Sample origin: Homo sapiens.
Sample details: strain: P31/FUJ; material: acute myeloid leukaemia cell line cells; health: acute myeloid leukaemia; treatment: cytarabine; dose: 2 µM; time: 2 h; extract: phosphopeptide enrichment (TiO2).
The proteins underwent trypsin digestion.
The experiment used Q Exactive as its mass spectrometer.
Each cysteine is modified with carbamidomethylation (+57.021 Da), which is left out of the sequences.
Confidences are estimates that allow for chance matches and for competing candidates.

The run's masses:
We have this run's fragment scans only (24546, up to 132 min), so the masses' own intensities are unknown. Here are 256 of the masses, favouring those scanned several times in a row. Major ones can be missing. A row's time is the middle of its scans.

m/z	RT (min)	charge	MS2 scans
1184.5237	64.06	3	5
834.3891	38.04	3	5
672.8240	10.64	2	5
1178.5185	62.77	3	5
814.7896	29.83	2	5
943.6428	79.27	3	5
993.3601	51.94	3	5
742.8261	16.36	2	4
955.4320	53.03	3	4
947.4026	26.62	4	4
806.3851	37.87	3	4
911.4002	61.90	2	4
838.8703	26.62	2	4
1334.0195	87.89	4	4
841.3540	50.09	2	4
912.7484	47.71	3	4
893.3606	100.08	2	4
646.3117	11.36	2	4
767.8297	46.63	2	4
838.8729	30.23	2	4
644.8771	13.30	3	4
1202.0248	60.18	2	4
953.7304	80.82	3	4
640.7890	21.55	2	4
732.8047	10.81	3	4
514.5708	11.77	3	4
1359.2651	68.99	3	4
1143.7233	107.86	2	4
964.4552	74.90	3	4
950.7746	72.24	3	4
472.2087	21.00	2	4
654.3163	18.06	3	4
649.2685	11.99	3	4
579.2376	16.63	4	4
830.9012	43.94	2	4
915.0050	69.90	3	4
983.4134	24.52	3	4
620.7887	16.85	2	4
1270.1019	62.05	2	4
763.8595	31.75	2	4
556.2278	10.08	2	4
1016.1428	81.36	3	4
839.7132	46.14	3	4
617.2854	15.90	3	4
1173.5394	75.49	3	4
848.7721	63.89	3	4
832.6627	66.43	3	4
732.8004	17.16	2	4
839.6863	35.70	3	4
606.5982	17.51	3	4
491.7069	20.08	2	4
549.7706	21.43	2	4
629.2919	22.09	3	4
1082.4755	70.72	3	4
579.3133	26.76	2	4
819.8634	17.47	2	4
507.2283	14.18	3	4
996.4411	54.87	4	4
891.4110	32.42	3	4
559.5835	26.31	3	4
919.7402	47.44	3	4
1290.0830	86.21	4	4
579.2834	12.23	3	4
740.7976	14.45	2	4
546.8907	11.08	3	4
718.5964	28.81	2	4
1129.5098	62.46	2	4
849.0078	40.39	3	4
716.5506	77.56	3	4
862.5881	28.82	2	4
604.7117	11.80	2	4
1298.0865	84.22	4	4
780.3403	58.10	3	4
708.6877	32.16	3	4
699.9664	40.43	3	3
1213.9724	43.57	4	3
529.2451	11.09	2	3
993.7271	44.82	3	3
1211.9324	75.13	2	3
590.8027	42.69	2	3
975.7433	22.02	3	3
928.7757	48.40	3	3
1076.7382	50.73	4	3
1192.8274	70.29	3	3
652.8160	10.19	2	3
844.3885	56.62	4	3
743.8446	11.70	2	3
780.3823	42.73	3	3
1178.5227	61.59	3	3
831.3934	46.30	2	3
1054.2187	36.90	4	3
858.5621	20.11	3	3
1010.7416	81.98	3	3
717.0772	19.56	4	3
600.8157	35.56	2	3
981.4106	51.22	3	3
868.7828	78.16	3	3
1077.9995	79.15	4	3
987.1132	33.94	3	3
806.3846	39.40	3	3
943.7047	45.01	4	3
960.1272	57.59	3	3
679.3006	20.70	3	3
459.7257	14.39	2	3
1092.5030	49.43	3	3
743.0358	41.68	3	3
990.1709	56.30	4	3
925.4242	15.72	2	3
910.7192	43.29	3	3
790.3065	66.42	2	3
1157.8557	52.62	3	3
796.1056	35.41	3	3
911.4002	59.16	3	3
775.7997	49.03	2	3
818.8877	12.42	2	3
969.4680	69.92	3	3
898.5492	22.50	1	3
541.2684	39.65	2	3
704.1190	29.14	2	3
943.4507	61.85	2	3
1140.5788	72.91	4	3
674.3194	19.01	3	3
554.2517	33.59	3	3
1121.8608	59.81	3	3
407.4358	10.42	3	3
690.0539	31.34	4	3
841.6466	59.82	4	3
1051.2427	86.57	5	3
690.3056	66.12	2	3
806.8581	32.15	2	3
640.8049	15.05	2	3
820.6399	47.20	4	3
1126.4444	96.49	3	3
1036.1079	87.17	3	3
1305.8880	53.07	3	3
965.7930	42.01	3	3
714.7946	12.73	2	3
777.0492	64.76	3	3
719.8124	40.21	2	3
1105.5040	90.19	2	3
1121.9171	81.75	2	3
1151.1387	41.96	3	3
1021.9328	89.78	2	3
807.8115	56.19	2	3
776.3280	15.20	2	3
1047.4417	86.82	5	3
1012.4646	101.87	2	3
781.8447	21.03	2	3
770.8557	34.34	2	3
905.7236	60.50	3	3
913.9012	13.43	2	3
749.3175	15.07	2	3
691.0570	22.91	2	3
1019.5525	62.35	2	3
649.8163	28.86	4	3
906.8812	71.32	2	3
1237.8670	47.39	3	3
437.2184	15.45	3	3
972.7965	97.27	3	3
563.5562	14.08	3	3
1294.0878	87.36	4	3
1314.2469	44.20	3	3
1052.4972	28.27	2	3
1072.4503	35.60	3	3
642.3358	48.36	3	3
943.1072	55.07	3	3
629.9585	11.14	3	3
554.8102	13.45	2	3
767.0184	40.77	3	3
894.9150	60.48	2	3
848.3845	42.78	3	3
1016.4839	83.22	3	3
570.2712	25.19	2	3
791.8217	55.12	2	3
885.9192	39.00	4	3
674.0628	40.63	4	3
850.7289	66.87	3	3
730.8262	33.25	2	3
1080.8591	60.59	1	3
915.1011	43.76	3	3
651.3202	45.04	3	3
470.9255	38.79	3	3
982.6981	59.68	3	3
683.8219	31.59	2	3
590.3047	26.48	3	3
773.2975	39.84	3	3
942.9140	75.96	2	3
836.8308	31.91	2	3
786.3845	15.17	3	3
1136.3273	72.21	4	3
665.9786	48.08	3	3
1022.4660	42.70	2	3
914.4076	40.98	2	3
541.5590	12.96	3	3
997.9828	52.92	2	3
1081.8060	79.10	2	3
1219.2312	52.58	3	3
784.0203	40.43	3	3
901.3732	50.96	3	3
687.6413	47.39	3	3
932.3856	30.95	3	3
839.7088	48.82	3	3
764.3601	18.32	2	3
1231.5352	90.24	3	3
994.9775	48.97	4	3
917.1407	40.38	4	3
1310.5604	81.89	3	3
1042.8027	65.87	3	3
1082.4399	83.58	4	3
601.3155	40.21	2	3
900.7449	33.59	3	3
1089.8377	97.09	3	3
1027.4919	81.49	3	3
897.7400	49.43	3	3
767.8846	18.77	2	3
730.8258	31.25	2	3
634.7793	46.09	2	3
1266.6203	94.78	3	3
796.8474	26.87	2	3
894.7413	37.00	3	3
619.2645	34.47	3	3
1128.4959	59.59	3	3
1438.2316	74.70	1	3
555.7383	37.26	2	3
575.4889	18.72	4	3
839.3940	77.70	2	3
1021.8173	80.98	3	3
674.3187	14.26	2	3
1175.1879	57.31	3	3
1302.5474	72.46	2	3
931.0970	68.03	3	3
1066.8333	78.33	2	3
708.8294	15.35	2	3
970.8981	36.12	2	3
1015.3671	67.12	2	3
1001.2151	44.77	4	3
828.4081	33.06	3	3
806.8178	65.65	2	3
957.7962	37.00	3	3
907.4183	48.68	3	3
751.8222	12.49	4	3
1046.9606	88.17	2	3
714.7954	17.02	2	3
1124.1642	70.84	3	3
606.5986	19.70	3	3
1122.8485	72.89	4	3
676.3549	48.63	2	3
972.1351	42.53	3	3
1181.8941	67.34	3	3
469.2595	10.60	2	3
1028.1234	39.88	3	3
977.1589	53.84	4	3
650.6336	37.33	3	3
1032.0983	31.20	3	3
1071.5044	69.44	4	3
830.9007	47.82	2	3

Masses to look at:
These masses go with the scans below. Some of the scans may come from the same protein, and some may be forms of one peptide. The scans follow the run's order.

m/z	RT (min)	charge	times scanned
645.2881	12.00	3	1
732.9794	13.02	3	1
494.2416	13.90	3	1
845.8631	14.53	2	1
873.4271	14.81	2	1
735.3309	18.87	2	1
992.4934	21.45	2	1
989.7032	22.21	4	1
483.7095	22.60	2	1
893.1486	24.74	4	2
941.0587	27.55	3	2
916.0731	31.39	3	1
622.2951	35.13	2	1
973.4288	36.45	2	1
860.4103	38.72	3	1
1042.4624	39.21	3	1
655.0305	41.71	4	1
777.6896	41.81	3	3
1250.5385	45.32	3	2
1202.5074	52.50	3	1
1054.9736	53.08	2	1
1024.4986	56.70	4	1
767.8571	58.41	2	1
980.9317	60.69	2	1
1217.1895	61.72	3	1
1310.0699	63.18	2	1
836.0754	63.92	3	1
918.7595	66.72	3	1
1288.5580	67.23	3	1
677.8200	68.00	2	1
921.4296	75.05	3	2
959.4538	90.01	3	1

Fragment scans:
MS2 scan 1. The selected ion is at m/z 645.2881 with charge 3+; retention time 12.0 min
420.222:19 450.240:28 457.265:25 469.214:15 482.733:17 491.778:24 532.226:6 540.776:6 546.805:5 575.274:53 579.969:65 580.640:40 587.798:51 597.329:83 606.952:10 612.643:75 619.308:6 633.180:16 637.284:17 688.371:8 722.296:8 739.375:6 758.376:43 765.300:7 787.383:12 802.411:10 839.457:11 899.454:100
Possible sequences: {"S(+79.97)RSNS(+79.97)KSKPNLPSESR": "long shot, 20%", "SRS(+79.97)NS(+79.97)KSKPNLPSESR": "long shot, 15%", "S(+79.97)RS(+79.97)NSKSKPNLPSESR": "long shot, 15%", "S(+79.97)RSNSKS(+79.97)KPNLPSESR": "long shot, 15%"}
Protein: Serine/arginine-rich splicing factor 4 (SRSF4, Q08170), if the peptide is right
Interpreted peaks (best match): y5 at 575.274; y6 at 688.371; y7 at 802.411; y8 at 899.454; y8(2+) at 450.240; b6-98 at 722.296; b8-98(2+) at 469.214; parent-98(3+) at 612.643

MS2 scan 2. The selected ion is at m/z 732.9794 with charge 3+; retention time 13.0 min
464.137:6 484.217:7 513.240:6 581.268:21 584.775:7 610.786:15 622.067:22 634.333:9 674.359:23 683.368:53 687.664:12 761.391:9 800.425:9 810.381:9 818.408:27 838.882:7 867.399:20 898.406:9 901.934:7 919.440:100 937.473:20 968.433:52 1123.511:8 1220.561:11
Possible sequences: {"TCSDGGPSSELAHS(+79.97)PTNSGKK": "toss-up, 50%", "TCSDGGPSSELAHSPTNS(+79.97)GKK": "long shot, 25%", "TCSDGGPSSELAHSPT(+79.97)NSGKK": "long shot, 15%"}
Protein: Inactive tyrosine-protein kinase PRAG1 (PRAG1, Q86YV5)
Interpreted peaks (best match): y8 at 898.406; y15(2+) at 810.381; y16(2+) at 838.882; y17(2+) at 867.399; y19(2+) at 968.433; b4 at 464.137; y8-98 at 800.425; y9-98 at 937.473; y15-98(2+) at 761.391; y17-98(2+) at 818.408; y19-98(2+) at 919.440

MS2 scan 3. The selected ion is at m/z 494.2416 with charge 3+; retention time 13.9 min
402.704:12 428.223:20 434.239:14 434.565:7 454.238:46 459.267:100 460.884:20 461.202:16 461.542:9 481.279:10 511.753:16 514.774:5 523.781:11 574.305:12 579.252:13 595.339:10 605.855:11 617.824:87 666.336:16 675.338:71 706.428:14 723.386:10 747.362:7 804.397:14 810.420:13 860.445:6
Possible sequences: unassigned

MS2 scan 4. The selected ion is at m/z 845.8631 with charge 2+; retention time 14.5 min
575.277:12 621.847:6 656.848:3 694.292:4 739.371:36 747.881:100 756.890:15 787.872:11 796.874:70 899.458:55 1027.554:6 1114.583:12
Possible sequences: {"S(+79.97)NS(+79.97)KSKPNLPSESR": "very likely, 85%"}
Protein: Serine/arginine-rich splicing factor 4 (SRSF4, Q08170)
Interpreted peaks: y5 at 575.277; y8 at 899.458; y9 at 1027.554; y10 at 1114.583; y11(2+) at 621.847; b6-98 at 694.292; parent-98(2+) at 796.874

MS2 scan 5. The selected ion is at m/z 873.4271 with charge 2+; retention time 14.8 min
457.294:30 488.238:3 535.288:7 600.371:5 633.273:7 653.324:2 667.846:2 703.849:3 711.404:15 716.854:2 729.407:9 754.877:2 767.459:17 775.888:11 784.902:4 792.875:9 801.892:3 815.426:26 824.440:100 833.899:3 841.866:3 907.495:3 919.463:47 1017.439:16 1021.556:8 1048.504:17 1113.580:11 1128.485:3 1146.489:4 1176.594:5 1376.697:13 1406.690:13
Possible sequences: {"LKTEKEPDATPPS(+79.97)PR": "near certain, 99%"}
Protein: DNA excision repair protein ERCC-5 (ERCC5, P28715)
Interpreted peaks: y5 at 633.273; y9 at 1017.439; y10 at 1146.489; b5 at 600.371; b6 at 729.407; b10 at 1113.580; y9-98 at 919.463; y10-98 at 1048.504; y10-18 at 1128.485; y11-98 at 1176.594; y12-98(2+) at 653.324; y13-98 at 1406.690; y13-98(2+) at 703.849; b6-18 at 711.404; b13-98 at 1376.697; parent-98(2+) at 824.440; internal-TEKE at 488.238

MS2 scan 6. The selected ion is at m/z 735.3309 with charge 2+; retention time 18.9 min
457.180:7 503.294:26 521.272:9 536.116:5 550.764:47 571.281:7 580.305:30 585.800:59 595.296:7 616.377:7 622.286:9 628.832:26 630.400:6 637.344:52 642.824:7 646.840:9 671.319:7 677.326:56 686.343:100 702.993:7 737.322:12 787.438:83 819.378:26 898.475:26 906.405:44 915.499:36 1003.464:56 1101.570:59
Possible sequences: {"SNS(+79.97)WQGNLGGNKK": "very likely, 90%", "S(+79.97)NSWQGNLGGNKK": "long shot, 5%"}
Protein: Disintegrin and metalloproteinase domain-containing protein 22 (ADAM22, Q9P0K1)
Interpreted peaks (best match): y5 at 503.294; y6 at 616.377; y8 at 787.438; y9 at 915.499; y10 at 1101.570; y9-17 at 898.475; y11-98(2+) at 585.800; y12-98(2+) at 642.824; b4-98 at 457.180; parent-98(2+) at 686.343

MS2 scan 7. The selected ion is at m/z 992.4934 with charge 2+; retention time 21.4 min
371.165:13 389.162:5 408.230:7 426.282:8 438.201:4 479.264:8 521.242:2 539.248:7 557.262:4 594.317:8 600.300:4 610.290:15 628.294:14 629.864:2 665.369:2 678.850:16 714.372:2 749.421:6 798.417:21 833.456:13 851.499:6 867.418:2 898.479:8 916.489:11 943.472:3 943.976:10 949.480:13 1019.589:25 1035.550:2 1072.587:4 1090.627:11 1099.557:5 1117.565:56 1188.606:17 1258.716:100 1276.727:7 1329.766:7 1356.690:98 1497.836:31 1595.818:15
Possible sequences: {"SETAPAAPAAPAPAEKT(+79.97)PVK": "very likely, 90%"}
Protein: Histone H1.4 (H1-4, P10412)
Interpreted peaks: y8 at 949.480; y10 at 1117.565; y11 at 1188.606; y13 at 1356.690; y13(2+) at 678.850; y14(2+) at 714.372; y16 at 1595.818; y16(2+) at 798.417; b4 at 389.162; b6 at 557.262; b7 at 628.294; b10 at 867.418; y8-98 at 851.499; y10-98 at 1019.589; y10-18 at 1099.557; y11-98 at 1090.627; y13-98 at 1258.716; y13-98(2+) at 629.864; y14-98 at 1329.766; y14-98(2+) at 665.369; y16-98 at 1497.836; y16-98(2+) at 749.421; b6-18 at 539.248; b7-18 at 610.290; a7 at 600.300; internal-PAAPAA at 479.264

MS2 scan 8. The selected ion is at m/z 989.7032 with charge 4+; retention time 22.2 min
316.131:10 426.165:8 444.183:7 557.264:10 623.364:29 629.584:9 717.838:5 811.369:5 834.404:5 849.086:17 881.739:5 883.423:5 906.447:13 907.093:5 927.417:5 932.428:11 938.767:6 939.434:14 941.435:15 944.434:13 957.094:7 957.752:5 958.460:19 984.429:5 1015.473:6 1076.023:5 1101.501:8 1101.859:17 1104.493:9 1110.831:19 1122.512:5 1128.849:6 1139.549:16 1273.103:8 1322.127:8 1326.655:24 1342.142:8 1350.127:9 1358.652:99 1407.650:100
Possible sequences: {"NNSQIASGQNQPQAAAGSHQLSM(+15.99)GQPHNAAGPS(+79.97)PHTLR": "very likely, 90%"}
Protein: Rho GTPase-activating protein 17 (ARHGAP17, Q68EM7)
Interpreted peaks: y5 at 623.364; y8 at 944.434; y9 at 1015.473; y13(2+) at 717.838; y17(2+) at 927.417; y27(2+) at 1407.650; y27(3+) at 938.767; b4 at 444.183; b5 at 557.264; y22-98(2+) at 1139.549; y26-18(2+) at 1350.127; y27-98(2+) at 1358.652

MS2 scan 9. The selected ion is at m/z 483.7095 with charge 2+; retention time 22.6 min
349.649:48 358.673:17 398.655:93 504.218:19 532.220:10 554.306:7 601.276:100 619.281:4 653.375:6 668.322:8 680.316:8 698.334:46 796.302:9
Possible sequences: {"GLPPS(+79.97)MER": "very likely, 95%"}
Protein: RNA-binding motif protein, X chromosome (RBMX, P38159)
Interpreted peaks: y6 at 796.302; y6(2+) at 398.655; b5 at 532.220; y4-98 at 504.218; y5-98 at 601.276; y6-98 at 698.334

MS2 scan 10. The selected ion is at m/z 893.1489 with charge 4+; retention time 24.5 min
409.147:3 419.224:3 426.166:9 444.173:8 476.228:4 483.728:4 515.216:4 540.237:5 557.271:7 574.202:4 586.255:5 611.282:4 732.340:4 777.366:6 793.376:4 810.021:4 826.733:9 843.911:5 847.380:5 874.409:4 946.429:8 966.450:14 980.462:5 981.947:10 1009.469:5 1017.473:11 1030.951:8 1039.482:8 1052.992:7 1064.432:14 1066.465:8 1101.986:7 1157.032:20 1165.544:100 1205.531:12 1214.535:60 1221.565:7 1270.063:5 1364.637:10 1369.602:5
Against scan 8, the neutral mass is about 386.22 Da lighter. The peaks in common include scan 8's b5. Moved by the same mass, divided by the ion's charge: scan 8's y27(2+) to 1214.535 (y24(2+) here), y27(3+) to 810.021 (y24(3+) here).
Possible sequences: {"NNSQIASGQNQPQAAAGSHQLSMGQPHNAAGPS(+79.97)PH": "very likely, 90%"}
Protein: Rho GTPase-activating protein 17 (ARHGAP17, Q68EM7)
Interpreted peaks: y5 at 574.202; y10 at 1064.432; y20(2+) at 1030.951; y21(2+) at 1066.465; y22(2+) at 1101.986; y24(2+) at 1214.535; y24(3+) at 810.021; b5 at 557.271; y5-98 at 476.228; y8-98 at 732.340; y10-98 at 966.450; y10-98(2+) at 483.728; y14-98 at 1369.602; y17-98(2+) at 874.409; y19-98(2+) at 946.429; y20-98(2+) at 981.947; y21-98(2+) at 1017.473; y22-98(2+) at 1052.992; y24-98(2+) at 1165.544; y24-18(2+) at 1205.531; y25-17(2+) at 1270.063; b4-18 at 426.166; b5-17 at 540.237; b6-17 at 611.282; b12-18 at 1221.565

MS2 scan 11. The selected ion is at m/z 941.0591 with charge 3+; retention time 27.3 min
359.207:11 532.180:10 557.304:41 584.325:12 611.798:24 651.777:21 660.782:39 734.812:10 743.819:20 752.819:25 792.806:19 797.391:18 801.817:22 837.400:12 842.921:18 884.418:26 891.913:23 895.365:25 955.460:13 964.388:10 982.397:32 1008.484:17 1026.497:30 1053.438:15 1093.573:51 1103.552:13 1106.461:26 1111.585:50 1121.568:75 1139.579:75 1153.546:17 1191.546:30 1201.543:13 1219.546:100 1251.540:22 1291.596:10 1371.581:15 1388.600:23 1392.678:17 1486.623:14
Possible sequences: {"ATASPRPS(+79.97)SGNIPSS(+79.97)PTASGGGS(+79.97)PTSPR": "likely, 70%", "ATAS(+79.97)PRPSSGNIPS(+79.97)SPTASGGGS(+79.97)PTSPR": "long shot, 5%"}
Protein: Bridging integrator 2 (BIN2, Q9UBW5), if the peptide is right
Interpreted peaks (best match): y3 at 359.207; y5 at 557.304; y9 at 895.365; y10 at 982.397; y11 at 1053.438; y13 at 1251.540; y16(2+) at 801.817; b6 at 584.325; b11 at 1106.461; b12 at 1219.546; y9-98 at 797.391; y10-98 at 884.418; y10-18 at 964.388; y11-98 at 955.460; y13-98 at 1153.546; y14-98(2+) at 660.782; y16-98(2+) at 752.819; y16-18(2+) at 792.806; b11-98 at 1008.484; b12-98 at 1121.568; b12-18 at 1201.543; a12 at 1191.546

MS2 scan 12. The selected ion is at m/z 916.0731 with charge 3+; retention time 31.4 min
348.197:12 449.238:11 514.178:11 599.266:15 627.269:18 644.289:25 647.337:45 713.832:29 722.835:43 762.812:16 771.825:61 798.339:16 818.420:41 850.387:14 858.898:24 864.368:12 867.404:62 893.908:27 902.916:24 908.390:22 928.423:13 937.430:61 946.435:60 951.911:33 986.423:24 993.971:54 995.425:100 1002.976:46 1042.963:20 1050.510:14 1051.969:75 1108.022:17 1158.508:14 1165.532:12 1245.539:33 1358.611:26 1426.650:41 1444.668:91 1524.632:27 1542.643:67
Possible sequences: {"ASEENLLSSSSVPSADRDSS(+79.97)PTTNSK": "likely, 70%", "ASEENLLSSSSVPSADRDS(+79.97)SPTTNSK": "long shot, 15%"}
Protein: Eukaryotic translation initiation factor 4E transporter (EIF4ENIF1, Q9NRA8)
Interpreted peaks (best match): y4 at 449.238; y6 at 647.337; y14 at 1542.643; y14(2+) at 771.825; y17(2+) at 908.390; y18(2+) at 951.911; y19(2+) at 995.425; y20(2+) at 1051.969; y22(2+) at 1165.532; b6 at 644.289; y14-98 at 1444.668; y14-18 at 1524.632; y14-98(2+) at 722.835; y18-98(2+) at 902.916; y19-98(2+) at 946.435; y19-18(2+) at 986.423; y20-98(2+) at 1002.976; y20-18(2+) at 1042.963; b5-17 at 514.178; b6-17 at 627.269

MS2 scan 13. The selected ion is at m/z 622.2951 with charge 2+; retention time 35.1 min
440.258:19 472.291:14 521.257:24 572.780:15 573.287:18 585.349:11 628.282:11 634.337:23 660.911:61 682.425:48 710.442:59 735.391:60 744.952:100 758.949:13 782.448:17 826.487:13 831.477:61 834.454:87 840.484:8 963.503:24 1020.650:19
Possible sequences: {"S(+79.97)LEVTISTGEK": "near certain, 99%"}
Protein: Pyrin (MEFV, O15553)
Interpreted peaks: y5 at 521.257; y6 at 634.337; y7 at 735.391; y8 at 834.454; y9 at 963.503

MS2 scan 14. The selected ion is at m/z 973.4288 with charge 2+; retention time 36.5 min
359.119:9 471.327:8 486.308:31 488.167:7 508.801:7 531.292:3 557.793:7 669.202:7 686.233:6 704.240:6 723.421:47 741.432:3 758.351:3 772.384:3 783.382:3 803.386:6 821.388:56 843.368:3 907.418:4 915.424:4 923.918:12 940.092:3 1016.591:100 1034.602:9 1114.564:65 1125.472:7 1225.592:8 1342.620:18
Possible sequences: {"DNEESEQPPVPGT(+79.97)PTLR": "very likely, 90%"}
Protein: ATP-binding cassette sub-family C member 4 (ABCC4, O15439)
Interpreted peaks: y4 at 486.308; y7 at 821.388; y10 at 1114.564; y10(2+) at 557.793; b3 at 359.119; b4 at 488.167; b6 at 704.240; b10 at 1125.472; y7-98 at 723.421; y7-18 at 803.386; y10-98 at 1016.591; y10-98(2+) at 508.801; y11-17 at 1225.592; y16-17(2+) at 907.418; b6-18 at 686.233

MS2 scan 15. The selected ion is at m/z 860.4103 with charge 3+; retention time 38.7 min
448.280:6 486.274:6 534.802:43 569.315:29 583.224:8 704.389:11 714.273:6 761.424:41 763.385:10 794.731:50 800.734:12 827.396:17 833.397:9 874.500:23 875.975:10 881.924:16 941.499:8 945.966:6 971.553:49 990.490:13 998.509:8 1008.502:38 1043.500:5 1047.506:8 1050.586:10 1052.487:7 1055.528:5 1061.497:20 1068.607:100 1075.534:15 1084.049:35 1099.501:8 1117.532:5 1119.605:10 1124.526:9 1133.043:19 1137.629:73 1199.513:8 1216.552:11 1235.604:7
Possible sequences: {"GAWGNNMNSGLNKS(+79.97)PPLGGAQTISK": "very likely, 95%"}
Protein: Friend leukemia integration 1 transcription factor (FLI1, Q01543)
Interpreted peaks: y4 at 448.280; y7 at 704.389; y8 at 761.424; y9 at 874.500; y10 at 971.553; y10(2+) at 486.274; y11 at 1068.607; y11(2+) at 534.802; y12 at 1235.604; y19(2+) at 990.490; y20(2+) at 1047.506; y22(2+) at 1133.043; y11-18 at 1050.586; y12-98 at 1137.629; y12-98(2+) at 569.315; y18-98(2+) at 875.975; y19-98(2+) at 941.499; y20-98(2+) at 998.509; y21-98(2+) at 1055.528; y22-98(2+) at 1084.049; y22-17(2+) at 1124.526; b6-17 at 583.224; b7-17 at 714.273; b12-17 at 1199.513

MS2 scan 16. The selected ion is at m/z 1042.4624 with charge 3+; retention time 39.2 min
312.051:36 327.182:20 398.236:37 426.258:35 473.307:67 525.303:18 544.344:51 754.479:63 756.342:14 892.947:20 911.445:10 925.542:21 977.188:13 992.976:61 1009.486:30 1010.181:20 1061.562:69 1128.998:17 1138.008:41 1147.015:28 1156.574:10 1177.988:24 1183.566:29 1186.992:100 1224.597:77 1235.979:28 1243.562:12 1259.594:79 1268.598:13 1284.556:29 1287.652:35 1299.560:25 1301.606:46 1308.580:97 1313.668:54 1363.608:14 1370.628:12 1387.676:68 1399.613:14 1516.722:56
Possible sequences: {"PTAGVVQEEEEDNLEYDS(+79.97)DGNPIAPTKK": "very likely, 90%"}
Protein: ATP-dependent RNA helicase DDX42 (DDX42, Q86XP3)
Interpreted peaks: y4 at 473.307; y5 at 544.344; y7 at 754.479; y9 at 925.542; b6 at 525.303; b9 at 911.445; b12 at 1284.556; y13-98 at 1387.676; y14-98 at 1516.722; internal-APTK at 398.236

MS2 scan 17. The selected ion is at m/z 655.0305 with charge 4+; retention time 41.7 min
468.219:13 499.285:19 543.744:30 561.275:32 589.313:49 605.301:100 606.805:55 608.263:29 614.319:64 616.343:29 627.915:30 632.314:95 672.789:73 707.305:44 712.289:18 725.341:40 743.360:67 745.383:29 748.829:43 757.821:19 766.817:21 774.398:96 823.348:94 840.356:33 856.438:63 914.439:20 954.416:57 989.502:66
Possible sequences: {"SKDHFGLEGDEESTMLEDSVS(+79.97)PK": "likely, 70%", "SKDHFGLEGDEESTMLEDS(+79.97)VSPK": "long shot, 20%"}
Protein: Talin-1 (TLN1, Q9Y490)
Interpreted peaks (best match): y6 at 712.289; y8 at 954.416; b4 at 468.219; b8 at 914.439; b10(2+) at 543.744; b11(2+) at 608.263; b12(2+) at 672.789; b14(2+) at 766.817; y5-98 at 499.285; y6-98 at 614.319; y7-98 at 743.360; y8-98 at 856.438; b13-18(2+) at 707.305; b14-18(2+) at 757.821; b15-18(2+) at 823.348

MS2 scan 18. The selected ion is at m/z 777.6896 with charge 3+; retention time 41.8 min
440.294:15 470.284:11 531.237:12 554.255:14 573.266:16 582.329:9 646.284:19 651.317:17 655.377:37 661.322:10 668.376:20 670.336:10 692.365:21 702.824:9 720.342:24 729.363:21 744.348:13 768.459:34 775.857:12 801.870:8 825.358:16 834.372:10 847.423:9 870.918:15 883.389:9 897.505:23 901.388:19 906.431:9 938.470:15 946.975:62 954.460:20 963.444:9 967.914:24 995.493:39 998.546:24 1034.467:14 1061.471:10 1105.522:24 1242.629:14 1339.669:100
Possible sequences: {"SSS(+79.97)PPATHFPDETEITNPVPK": "toss-up, 50%", "S(+79.97)SSPPATHFPDETEITNPVPK": "long shot, 20%", "SS(+79.97)SPPATHFPDETEITNPVPK": "long shot, 15%"}
Protein: DNA topoisomerase 2-alpha (TOP2A, P11388)
Interpreted peaks (best match): y4 at 440.294; y6 at 655.377; y7 at 768.459; y8 at 897.505; y9 at 998.546; y11 at 1242.629; y12 at 1339.669; y12(2+) at 670.336; y17(2+) at 946.975; y18(2+) at 995.493; y17-17(2+) at 938.470

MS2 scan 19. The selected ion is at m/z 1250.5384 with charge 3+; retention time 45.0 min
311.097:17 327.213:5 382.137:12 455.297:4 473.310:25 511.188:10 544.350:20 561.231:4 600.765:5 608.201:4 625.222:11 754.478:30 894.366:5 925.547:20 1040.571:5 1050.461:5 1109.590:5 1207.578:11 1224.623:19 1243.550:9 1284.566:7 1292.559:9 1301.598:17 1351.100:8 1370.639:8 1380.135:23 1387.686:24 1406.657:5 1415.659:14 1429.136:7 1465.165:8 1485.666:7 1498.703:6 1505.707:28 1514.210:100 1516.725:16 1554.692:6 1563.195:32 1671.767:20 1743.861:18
Relative to scan 16, this peptide measures about 624.23 Da heavier. The peaks in common include that scan's y4, y5, y7 and y9.
Possible sequences: {"YM(+15.99)AENPTAGVVQEEEEDNLEYDS(+79.97)DGNPIAPTKK": "very likely, 90%"}
Protein: ATP-dependent RNA helicase DDX42 (DDX42, Q86XP3)
Interpreted peaks: y4 at 473.310; y5 at 544.350; y7 at 754.478; y9 at 925.547; y10 at 1040.571; y11 at 1207.578; y13 at 1485.666; y28(2+) at 1563.195; b3 at 382.137; b4 at 511.188; b5 at 625.222; b8 at 894.366; b10 at 1050.461; y4-18 at 455.297; y11-98 at 1109.590; y12-98 at 1224.623; y13-98 at 1387.686; y14-98 at 1516.725; y16-98 at 1743.861; y22-17(2+) at 1292.559; y23-98(2+) at 1301.598; y28-98(2+) at 1514.210; y28-17(2+) at 1554.692; b5-64 at 561.231; b5-17 at 608.201

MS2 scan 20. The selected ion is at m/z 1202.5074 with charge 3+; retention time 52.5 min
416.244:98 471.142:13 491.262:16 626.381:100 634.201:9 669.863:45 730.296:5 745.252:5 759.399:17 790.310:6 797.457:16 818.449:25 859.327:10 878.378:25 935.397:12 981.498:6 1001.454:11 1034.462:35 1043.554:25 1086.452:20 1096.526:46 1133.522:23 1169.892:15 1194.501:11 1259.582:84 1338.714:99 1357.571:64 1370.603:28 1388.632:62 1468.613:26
Possible sequences: {"YMAENPTAGVVQEEEEDNLEYDS(+79.97)DGNPIAPTK": "very likely, 90%"}
Protein: ATP-dependent RNA helicase DDX42 (DDX42, Q86XP3)
Interpreted peaks: y4 at 416.244; y6 at 626.381; y8 at 797.457; y11 at 1194.501; y12 at 1357.571; b8 at 878.378; b9 at 935.397; b10 at 1034.462; b11 at 1133.522; y10-98 at 981.498; y10-98(2+) at 491.262; y11-98 at 1096.526; y12-98 at 1259.582; y13-98 at 1388.632; y13-18 at 1468.613; b7-17 at 790.310

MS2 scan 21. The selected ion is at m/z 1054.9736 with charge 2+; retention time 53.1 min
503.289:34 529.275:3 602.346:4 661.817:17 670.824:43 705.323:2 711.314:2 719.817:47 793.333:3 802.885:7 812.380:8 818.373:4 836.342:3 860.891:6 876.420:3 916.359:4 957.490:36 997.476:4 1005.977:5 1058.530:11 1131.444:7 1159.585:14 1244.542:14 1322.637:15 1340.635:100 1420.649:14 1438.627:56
Possible sequences: {"SFSLS(+79.97)SNFTTPEEVPTGTK": "long shot, 30%", "S(+79.97)FSLSSNFTTPEEVPTGTK": "long shot, 20%", "SFS(+79.97)LSSNFTTPEEVPTGTK": "long shot, 20%", "SFSLSS(+79.97)NFTTPEEVPTGTK": "long shot, 20%"}
Protein: Zinc finger protein with KRAB and SCAN domains 1 (ZKSCAN1, P17029)
Interpreted peaks (best match): y5 at 503.289; y6 at 602.346; y9 at 957.490; y10 at 1058.530; y11 at 1159.585; b7-98 at 705.323; parent-98(2+) at 1005.977

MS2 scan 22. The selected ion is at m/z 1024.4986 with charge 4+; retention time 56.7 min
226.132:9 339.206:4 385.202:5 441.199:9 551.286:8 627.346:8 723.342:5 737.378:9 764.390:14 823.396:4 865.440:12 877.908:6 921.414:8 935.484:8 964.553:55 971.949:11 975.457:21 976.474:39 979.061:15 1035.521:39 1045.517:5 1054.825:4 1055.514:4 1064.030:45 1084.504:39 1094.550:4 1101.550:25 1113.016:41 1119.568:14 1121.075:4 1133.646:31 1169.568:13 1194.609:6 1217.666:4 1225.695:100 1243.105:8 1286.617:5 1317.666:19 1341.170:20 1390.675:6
Possible sequences: {"LAEAPSPAPTPSPTPVEDLGPQTSTSPGRLS(+79.97)PDFAEELR": "toss-up, 45%", "LAEAPSPAPTPSPTPVEDLGPQTSTS(+79.97)PGRLSPDFAEELR": "long shot, 35%", "LAEAPSPAPTPSPTPVEDLGPQTST(+79.97)SPGRLSPDFAEELR": "long shot, 5%"}
Protein: a variant or close relative of Protein scribble homolog (SCRIB, Q14160)
Interpreted peaks (best match): y6 at 764.390; y8 at 976.474; y15(2+) at 877.908; y17(2+) at 971.949; y19(2+) at 1084.504; y19(3+) at 723.342; y20(2+) at 1113.016; b8 at 737.378; b10 at 935.484; b12 at 1119.568; b14 at 1317.666; y19-98(2+) at 1035.521; y20-98(2+) at 1064.030; b6-18 at 551.286; b12-18 at 1101.550; internal-PVED at 441.199

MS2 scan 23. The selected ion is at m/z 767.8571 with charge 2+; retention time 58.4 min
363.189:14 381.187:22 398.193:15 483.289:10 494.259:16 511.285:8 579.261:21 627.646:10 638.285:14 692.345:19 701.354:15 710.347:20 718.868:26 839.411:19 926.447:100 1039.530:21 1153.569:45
Possible sequences: {"S(+79.97)LTNLSFLTDSEK": "very likely, 90%", "SLT(+79.97)NLSFLTDSEK": "long shot, 5%"}
Protein: Neuron navigator 1 (NAV1, Q8NEY1)
Interpreted peaks (best match): y3 at 363.189; y5 at 579.261; y6 at 692.345; y7 at 839.411; y8 at 926.447; y9 at 1039.530; y10 at 1153.569; b5-98 at 511.285; parent-98(2+) at 718.868

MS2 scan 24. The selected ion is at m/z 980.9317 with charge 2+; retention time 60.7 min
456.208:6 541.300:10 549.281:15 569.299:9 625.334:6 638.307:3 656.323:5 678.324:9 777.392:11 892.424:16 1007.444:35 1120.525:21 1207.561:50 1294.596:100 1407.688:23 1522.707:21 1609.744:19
Possible sequences: {"AS(+79.97)LSDLSSLDDVEGMSVR": "very likely, 95%"}
Protein: E3 ubiquitin-protein ligase RNF34 (RNF34, Q969K3)
Interpreted peaks: y5 at 549.281; y6 at 678.324; y7 at 777.392; y8 at 892.424; y9 at 1007.444; y10 at 1120.525; y11 at 1207.561; y12 at 1294.596; y13 at 1407.688; y14 at 1522.707; y15 at 1609.744; b5-98 at 456.208; b6-98 at 569.299; b7-98 at 656.323

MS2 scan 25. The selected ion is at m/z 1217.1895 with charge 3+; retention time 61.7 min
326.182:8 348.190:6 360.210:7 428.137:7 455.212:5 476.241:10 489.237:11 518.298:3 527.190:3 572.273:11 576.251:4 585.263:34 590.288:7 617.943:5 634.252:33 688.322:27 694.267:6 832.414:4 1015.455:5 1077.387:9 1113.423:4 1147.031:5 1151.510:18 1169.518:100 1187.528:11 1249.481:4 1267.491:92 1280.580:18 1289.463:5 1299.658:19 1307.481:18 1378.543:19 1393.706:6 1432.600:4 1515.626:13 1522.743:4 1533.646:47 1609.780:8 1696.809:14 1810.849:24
Possible sequences: {"LIPLDEECSM(+15.99)DETPYVETLEPGGSGGS(+79.97)PDGAGGSK isolated at M+2": "toss-up, 55%", "LIPLDEECSM(+15.99)DETPYVETLEPGGS(+79.97)GGSPDGAGGSK isolated at M+2": "long shot, 5%"}
Protein: Serine/threonine-protein phosphatase 1 regulatory subunit 10 (PPP1R10, Q96QC0), if the peptide is right
Interpreted peaks (best match): y4 at 348.190; y6 at 476.241; y8 at 688.322; y13 at 1113.423; y15 at 1267.491; y15(2+) at 634.252; y13-98 at 1015.455; y15-98 at 1169.518; y15-18 at 1249.481; y15-98(2+) at 585.263; y16-18 at 1378.543; internal-PLDE at 455.212; internal-PYVE at 489.237

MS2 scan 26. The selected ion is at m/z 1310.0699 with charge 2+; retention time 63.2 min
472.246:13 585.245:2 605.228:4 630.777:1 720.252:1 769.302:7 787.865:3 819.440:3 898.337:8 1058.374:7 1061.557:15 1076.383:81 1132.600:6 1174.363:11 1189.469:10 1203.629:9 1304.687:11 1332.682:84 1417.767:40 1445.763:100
Possible sequences: {"RFLSSVELEAAELPGSDDLS(+79.97)DEC": "likely, 75%", "RFLSSVELEAAELPGS(+79.97)DDLSDEC": "long shot, 15%"}
Protein: Refilin-B (RFLNB, Q8N5W9)
Interpreted peaks (best match): y10 at 1174.363; b7 at 819.440; b9 at 1061.557; b10 at 1132.600; b11 at 1203.629; b12 at 1332.682; b13 at 1445.763; y5-98 at 605.228; y6-98 at 720.252; y10-98 at 1076.383; y11-98 at 1189.469; a12 at 1304.687; a13 at 1417.767

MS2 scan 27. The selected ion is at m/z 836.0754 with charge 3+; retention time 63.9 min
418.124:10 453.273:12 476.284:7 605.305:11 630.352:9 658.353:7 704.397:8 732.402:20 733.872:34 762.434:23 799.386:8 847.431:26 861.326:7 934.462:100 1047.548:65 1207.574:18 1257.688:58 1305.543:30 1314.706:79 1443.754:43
Possible sequences: {"DQST(+79.97)PIIEVEGPLLSDTHVTFK": "likely, 65%", "DQS(+79.97)TPIIEVEGPLLSDTHVTFK": "long shot, 25%"}
Protein: Nuclear receptor subfamily 2 group C member 2 (NR2C2, P49116)
Interpreted peaks (best match): y6 at 732.402; y7 at 847.431; y8 at 934.462; y9 at 1047.548; y11 at 1257.688; y12 at 1314.706; y13 at 1443.754; y4-18 at 476.284; internal-PIIE at 453.273

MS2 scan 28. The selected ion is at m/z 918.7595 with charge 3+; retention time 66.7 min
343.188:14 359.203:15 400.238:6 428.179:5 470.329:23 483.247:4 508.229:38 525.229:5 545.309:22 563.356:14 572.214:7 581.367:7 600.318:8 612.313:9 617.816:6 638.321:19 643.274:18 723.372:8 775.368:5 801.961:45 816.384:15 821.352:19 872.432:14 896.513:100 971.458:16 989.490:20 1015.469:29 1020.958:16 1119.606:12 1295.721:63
Possible sequences: {"TPGVLLPGAGGAAGFGM(+15.99)TS(+79.97)PPPPTS(+79.97)PSR isolated at M+1": "long shot, 35%", "TPGVLLPGAGGAAGFGM(+15.99)T(+79.97)SPPPPTS(+79.97)PSR isolated at M+1": "long shot, 10%"}
Protein: E1A-binding protein p400 (EP400, Q96L91) (or a close relative), if the peptide is right
Interpreted peaks (best match): y3 at 359.203; y7 at 821.352; y9 at 1015.469; y9(2+) at 508.229; b6 at 581.367; b14 at 1119.606; y7-98 at 723.372; b6-18 at 563.356

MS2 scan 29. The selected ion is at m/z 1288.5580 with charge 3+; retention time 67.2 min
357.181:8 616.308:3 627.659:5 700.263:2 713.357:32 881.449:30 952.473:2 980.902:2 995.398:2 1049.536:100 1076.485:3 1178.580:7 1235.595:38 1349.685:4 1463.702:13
Possible sequences: {"APEGDDFLS(+79.97)LHAES(+79.97)DGEGALQVDLGEPAPAPPAADSR isolated at M+2": "very likely, 85%"}
Protein: Splicing factor, arginine/serine-rich 19 (SCAF1, Q9H7N4)
Interpreted peaks: y6 at 616.308; y7 at 713.357; y7(2+) at 357.181; y9 at 881.449; y10 at 952.473; y11 at 1049.536; y12 at 1178.580; y13 at 1235.595; y15 at 1463.702

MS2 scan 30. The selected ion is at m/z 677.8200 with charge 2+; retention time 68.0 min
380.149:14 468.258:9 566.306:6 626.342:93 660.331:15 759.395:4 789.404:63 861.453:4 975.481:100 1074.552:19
Possible sequences: {"S(+79.97)IVWYPPWAR": "very likely, 90%"}
Protein: Armadillo repeat-containing X-linked protein 3 (ARMCX3, Q9UH62)
Interpreted peaks: y5 at 626.342; y6 at 789.404; y7 at 975.481; y8 at 1074.552; b4-98 at 468.258

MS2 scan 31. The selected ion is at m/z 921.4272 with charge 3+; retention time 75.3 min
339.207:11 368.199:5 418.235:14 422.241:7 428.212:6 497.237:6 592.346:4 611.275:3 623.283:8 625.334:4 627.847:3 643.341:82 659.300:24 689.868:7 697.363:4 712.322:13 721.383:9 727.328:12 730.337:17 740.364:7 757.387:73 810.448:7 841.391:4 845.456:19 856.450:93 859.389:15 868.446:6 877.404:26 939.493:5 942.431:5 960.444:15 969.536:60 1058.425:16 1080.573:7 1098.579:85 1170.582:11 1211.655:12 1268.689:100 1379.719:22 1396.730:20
Possible sequences: {"SS(+79.97)GTASSVAFT(+79.97)PLQGLEIVNPQAAEK": "long shot, 25%", "SSGTAS(+79.97)SVAFT(+79.97)PLQGLEIVNPQAAEK": "long shot, 20%", "S(+79.97)SGTASSVAFT(+79.97)PLQGLEIVNPQAAEK": "long shot, 20%", "SSGT(+79.97)ASSVAFT(+79.97)PLQGLEIVNPQAAEK": "long shot, 20%"}
Protein: U4/U6 small nuclear ribonucleoprotein Prp31 (PRPF31, Q8WWY3), if the peptide is right
Interpreted peaks (best match): y4 at 418.235; y6 at 643.341; y7 at 757.387; y8 at 856.450; y9 at 969.536; y10 at 1098.579; y11 at 1211.655; y12 at 1268.689; y13 at 1396.730; y6-18 at 625.334; y7-17 at 740.364; y10-18 at 1080.573; y13-17 at 1379.719; y13-18(2+) at 689.868; y16-98(2+) at 845.456; b8-98 at 659.300; b9-98 at 730.337; b10-98 at 877.404; b11-98 at 1058.425; internal-QGLE at 428.212; internal-PQAAE at 497.237

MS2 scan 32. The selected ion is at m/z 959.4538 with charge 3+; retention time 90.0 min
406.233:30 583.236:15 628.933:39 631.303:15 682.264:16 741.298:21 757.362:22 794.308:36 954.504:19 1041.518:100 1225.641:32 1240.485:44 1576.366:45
Possible sequences: {"NADDLEVS(+79.97)SDIIEAVAISSNSFITTGK": "long shot, 30%", "NADDLEVSS(+79.97)DIIEAVAISSNSFITTGK": "long shot, 25%"}
Protein: Lipopolysaccharide-responsive and beige-like anchor protein (LRBA, P50851), if the peptide is right
Interpreted peaks (best match): y4 at 406.233; y9 at 954.504; y10 at 1041.518; y12 at 1225.641

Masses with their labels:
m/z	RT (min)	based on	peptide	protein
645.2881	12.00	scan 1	S(+79.97)RSNS(+79.97)KSKPNLPSESR (only a guess)	SRSF4, if the peptide is right
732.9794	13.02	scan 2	TCSDGGPSSELAHS(+79.97)PTNSGKK (site uncertain)	PRAG1
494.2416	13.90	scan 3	unknown	-
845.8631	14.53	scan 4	S(+79.97)NS(+79.97)KSKPNLPSESR	SRSF4
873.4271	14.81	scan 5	LKTEKEPDATPPS(+79.97)PR	ERCC5
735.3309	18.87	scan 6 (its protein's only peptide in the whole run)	SNS(+79.97)WQGNLGGNKK (site uncertain)	ADAM22 (rests on one peptide)
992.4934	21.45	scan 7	SETAPAAPAAPAPAEKT(+79.97)PVK	H1-4
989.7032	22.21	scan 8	NNSQIASGQNQPQAAAGSHQLSM(+15.99)GQPHNAAGPS(+79.97)PHTLR	ARHGAP17
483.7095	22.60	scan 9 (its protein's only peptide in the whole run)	GLPPS(+79.97)MER	RBMX (rests on one peptide)
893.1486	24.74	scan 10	NNSQIASGQNQPQAAAGSHQLSMGQPHNAAGPS(+79.97)PH	ARHGAP17
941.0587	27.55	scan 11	ATASPRPS(+79.97)SGNIPSS(+79.97)PTASGGGS(+79.97)PTSPR (uncertain)	BIN2, if the peptide is right
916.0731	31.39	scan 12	ASEENLLSSSSVPSADRDSS(+79.97)PTTNSK (site uncertain)	EIF4ENIF1
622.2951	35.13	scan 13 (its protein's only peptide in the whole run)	S(+79.97)LEVTISTGEK	MEFV (rests on one peptide)
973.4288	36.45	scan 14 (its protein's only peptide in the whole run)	DNEESEQPPVPGT(+79.97)PTLR	ABCC4 (rests on one peptide)
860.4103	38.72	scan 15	GAWGNNMNSGLNKS(+79.97)PPLGGAQTISK	FLI1
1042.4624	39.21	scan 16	PTAGVVQEEEEDNLEYDS(+79.97)DGNPIAPTKK	DDX42
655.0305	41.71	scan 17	SKDHFGLEGDEESTMLEDSVS(+79.97)PK (site uncertain)	TLN1
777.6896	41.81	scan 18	SSS(+79.97)PPATHFPDETEITNPVPK (site uncertain)	TOP2A
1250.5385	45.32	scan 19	YM(+15.99)AENPTAGVVQEEEEDNLEYDS(+79.97)DGNPIAPTKK	DDX42
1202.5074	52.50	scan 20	YMAENPTAGVVQEEEEDNLEYDS(+79.97)DGNPIAPTK	DDX42
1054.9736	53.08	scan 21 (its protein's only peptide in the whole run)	SFSLS(+79.97)SNFTTPEEVPTGTK (site uncertain)	ZKSCAN1 (rests on one peptide)
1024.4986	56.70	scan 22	LAEAPSPAPTPSPTPVEDLGPQTSTSPGRLS(+79.97)PDFAEELR (site uncertain)	a variant or close relative of SCRIB
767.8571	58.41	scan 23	S(+79.97)LTNLSFLTDSEK (site uncertain)	NAV1
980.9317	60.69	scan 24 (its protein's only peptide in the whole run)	AS(+79.97)LSDLSSLDDVEGMSVR	RNF34 (rests on one peptide)
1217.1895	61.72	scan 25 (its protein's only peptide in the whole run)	LIPLDEECSM(+15.99)DETPYVETLEPGGSGGS(+79.97)PDGAGGSK isolated at M+2 (uncertain)	PPP1R10, if the peptide is right (rests on one peptide)
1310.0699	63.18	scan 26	RFLSSVELEAAELPGSDDLS(+79.97)DEC (site uncertain)	RFLNB
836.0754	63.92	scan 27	DQST(+79.97)PIIEVEGPLLSDTHVTFK (site uncertain)	NR2C2
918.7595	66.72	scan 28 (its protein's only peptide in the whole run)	TPGVLLPGAGGAAGFGM(+15.99)TS(+79.97)PPPPTS(+79.97)PSR isolated at M+1 (only a guess)	EP400 (or a close relative), if the peptide is right (rests on one peptide)
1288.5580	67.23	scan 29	APEGDDFLS(+79.97)LHAES(+79.97)DGEGALQVDLGEPAPAPPAADSR isolated at M+2	SCAF1
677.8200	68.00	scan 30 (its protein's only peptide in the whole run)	S(+79.97)IVWYPPWAR	ARMCX3 (rests on one peptide)
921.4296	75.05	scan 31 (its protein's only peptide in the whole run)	SS(+79.97)GTASSVAFT(+79.97)PLQGLEIVNPQAAEK (only a guess)	PRPF31, if the peptide is right (rests on one peptide)
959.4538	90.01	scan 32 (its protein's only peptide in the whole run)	NADDLEVS(+79.97)SDIIEAVAISSNSFITTGK (only a guess)	LRBA, if the peptide is right (rests on one peptide)

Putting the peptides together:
- Scans 8 and 10: 2 peptides of Rho GTPase-activating protein 17 (ARHGAP17, Q68EM7). These scans cover residues 593-630 of its 881 residues.
- Scans 16, 19 and 20: 3 peptides of ATP-dependent RNA helicase DDX42 (DDX42, Q86XP3). These scans cover residues 163-195 of its 938 residues.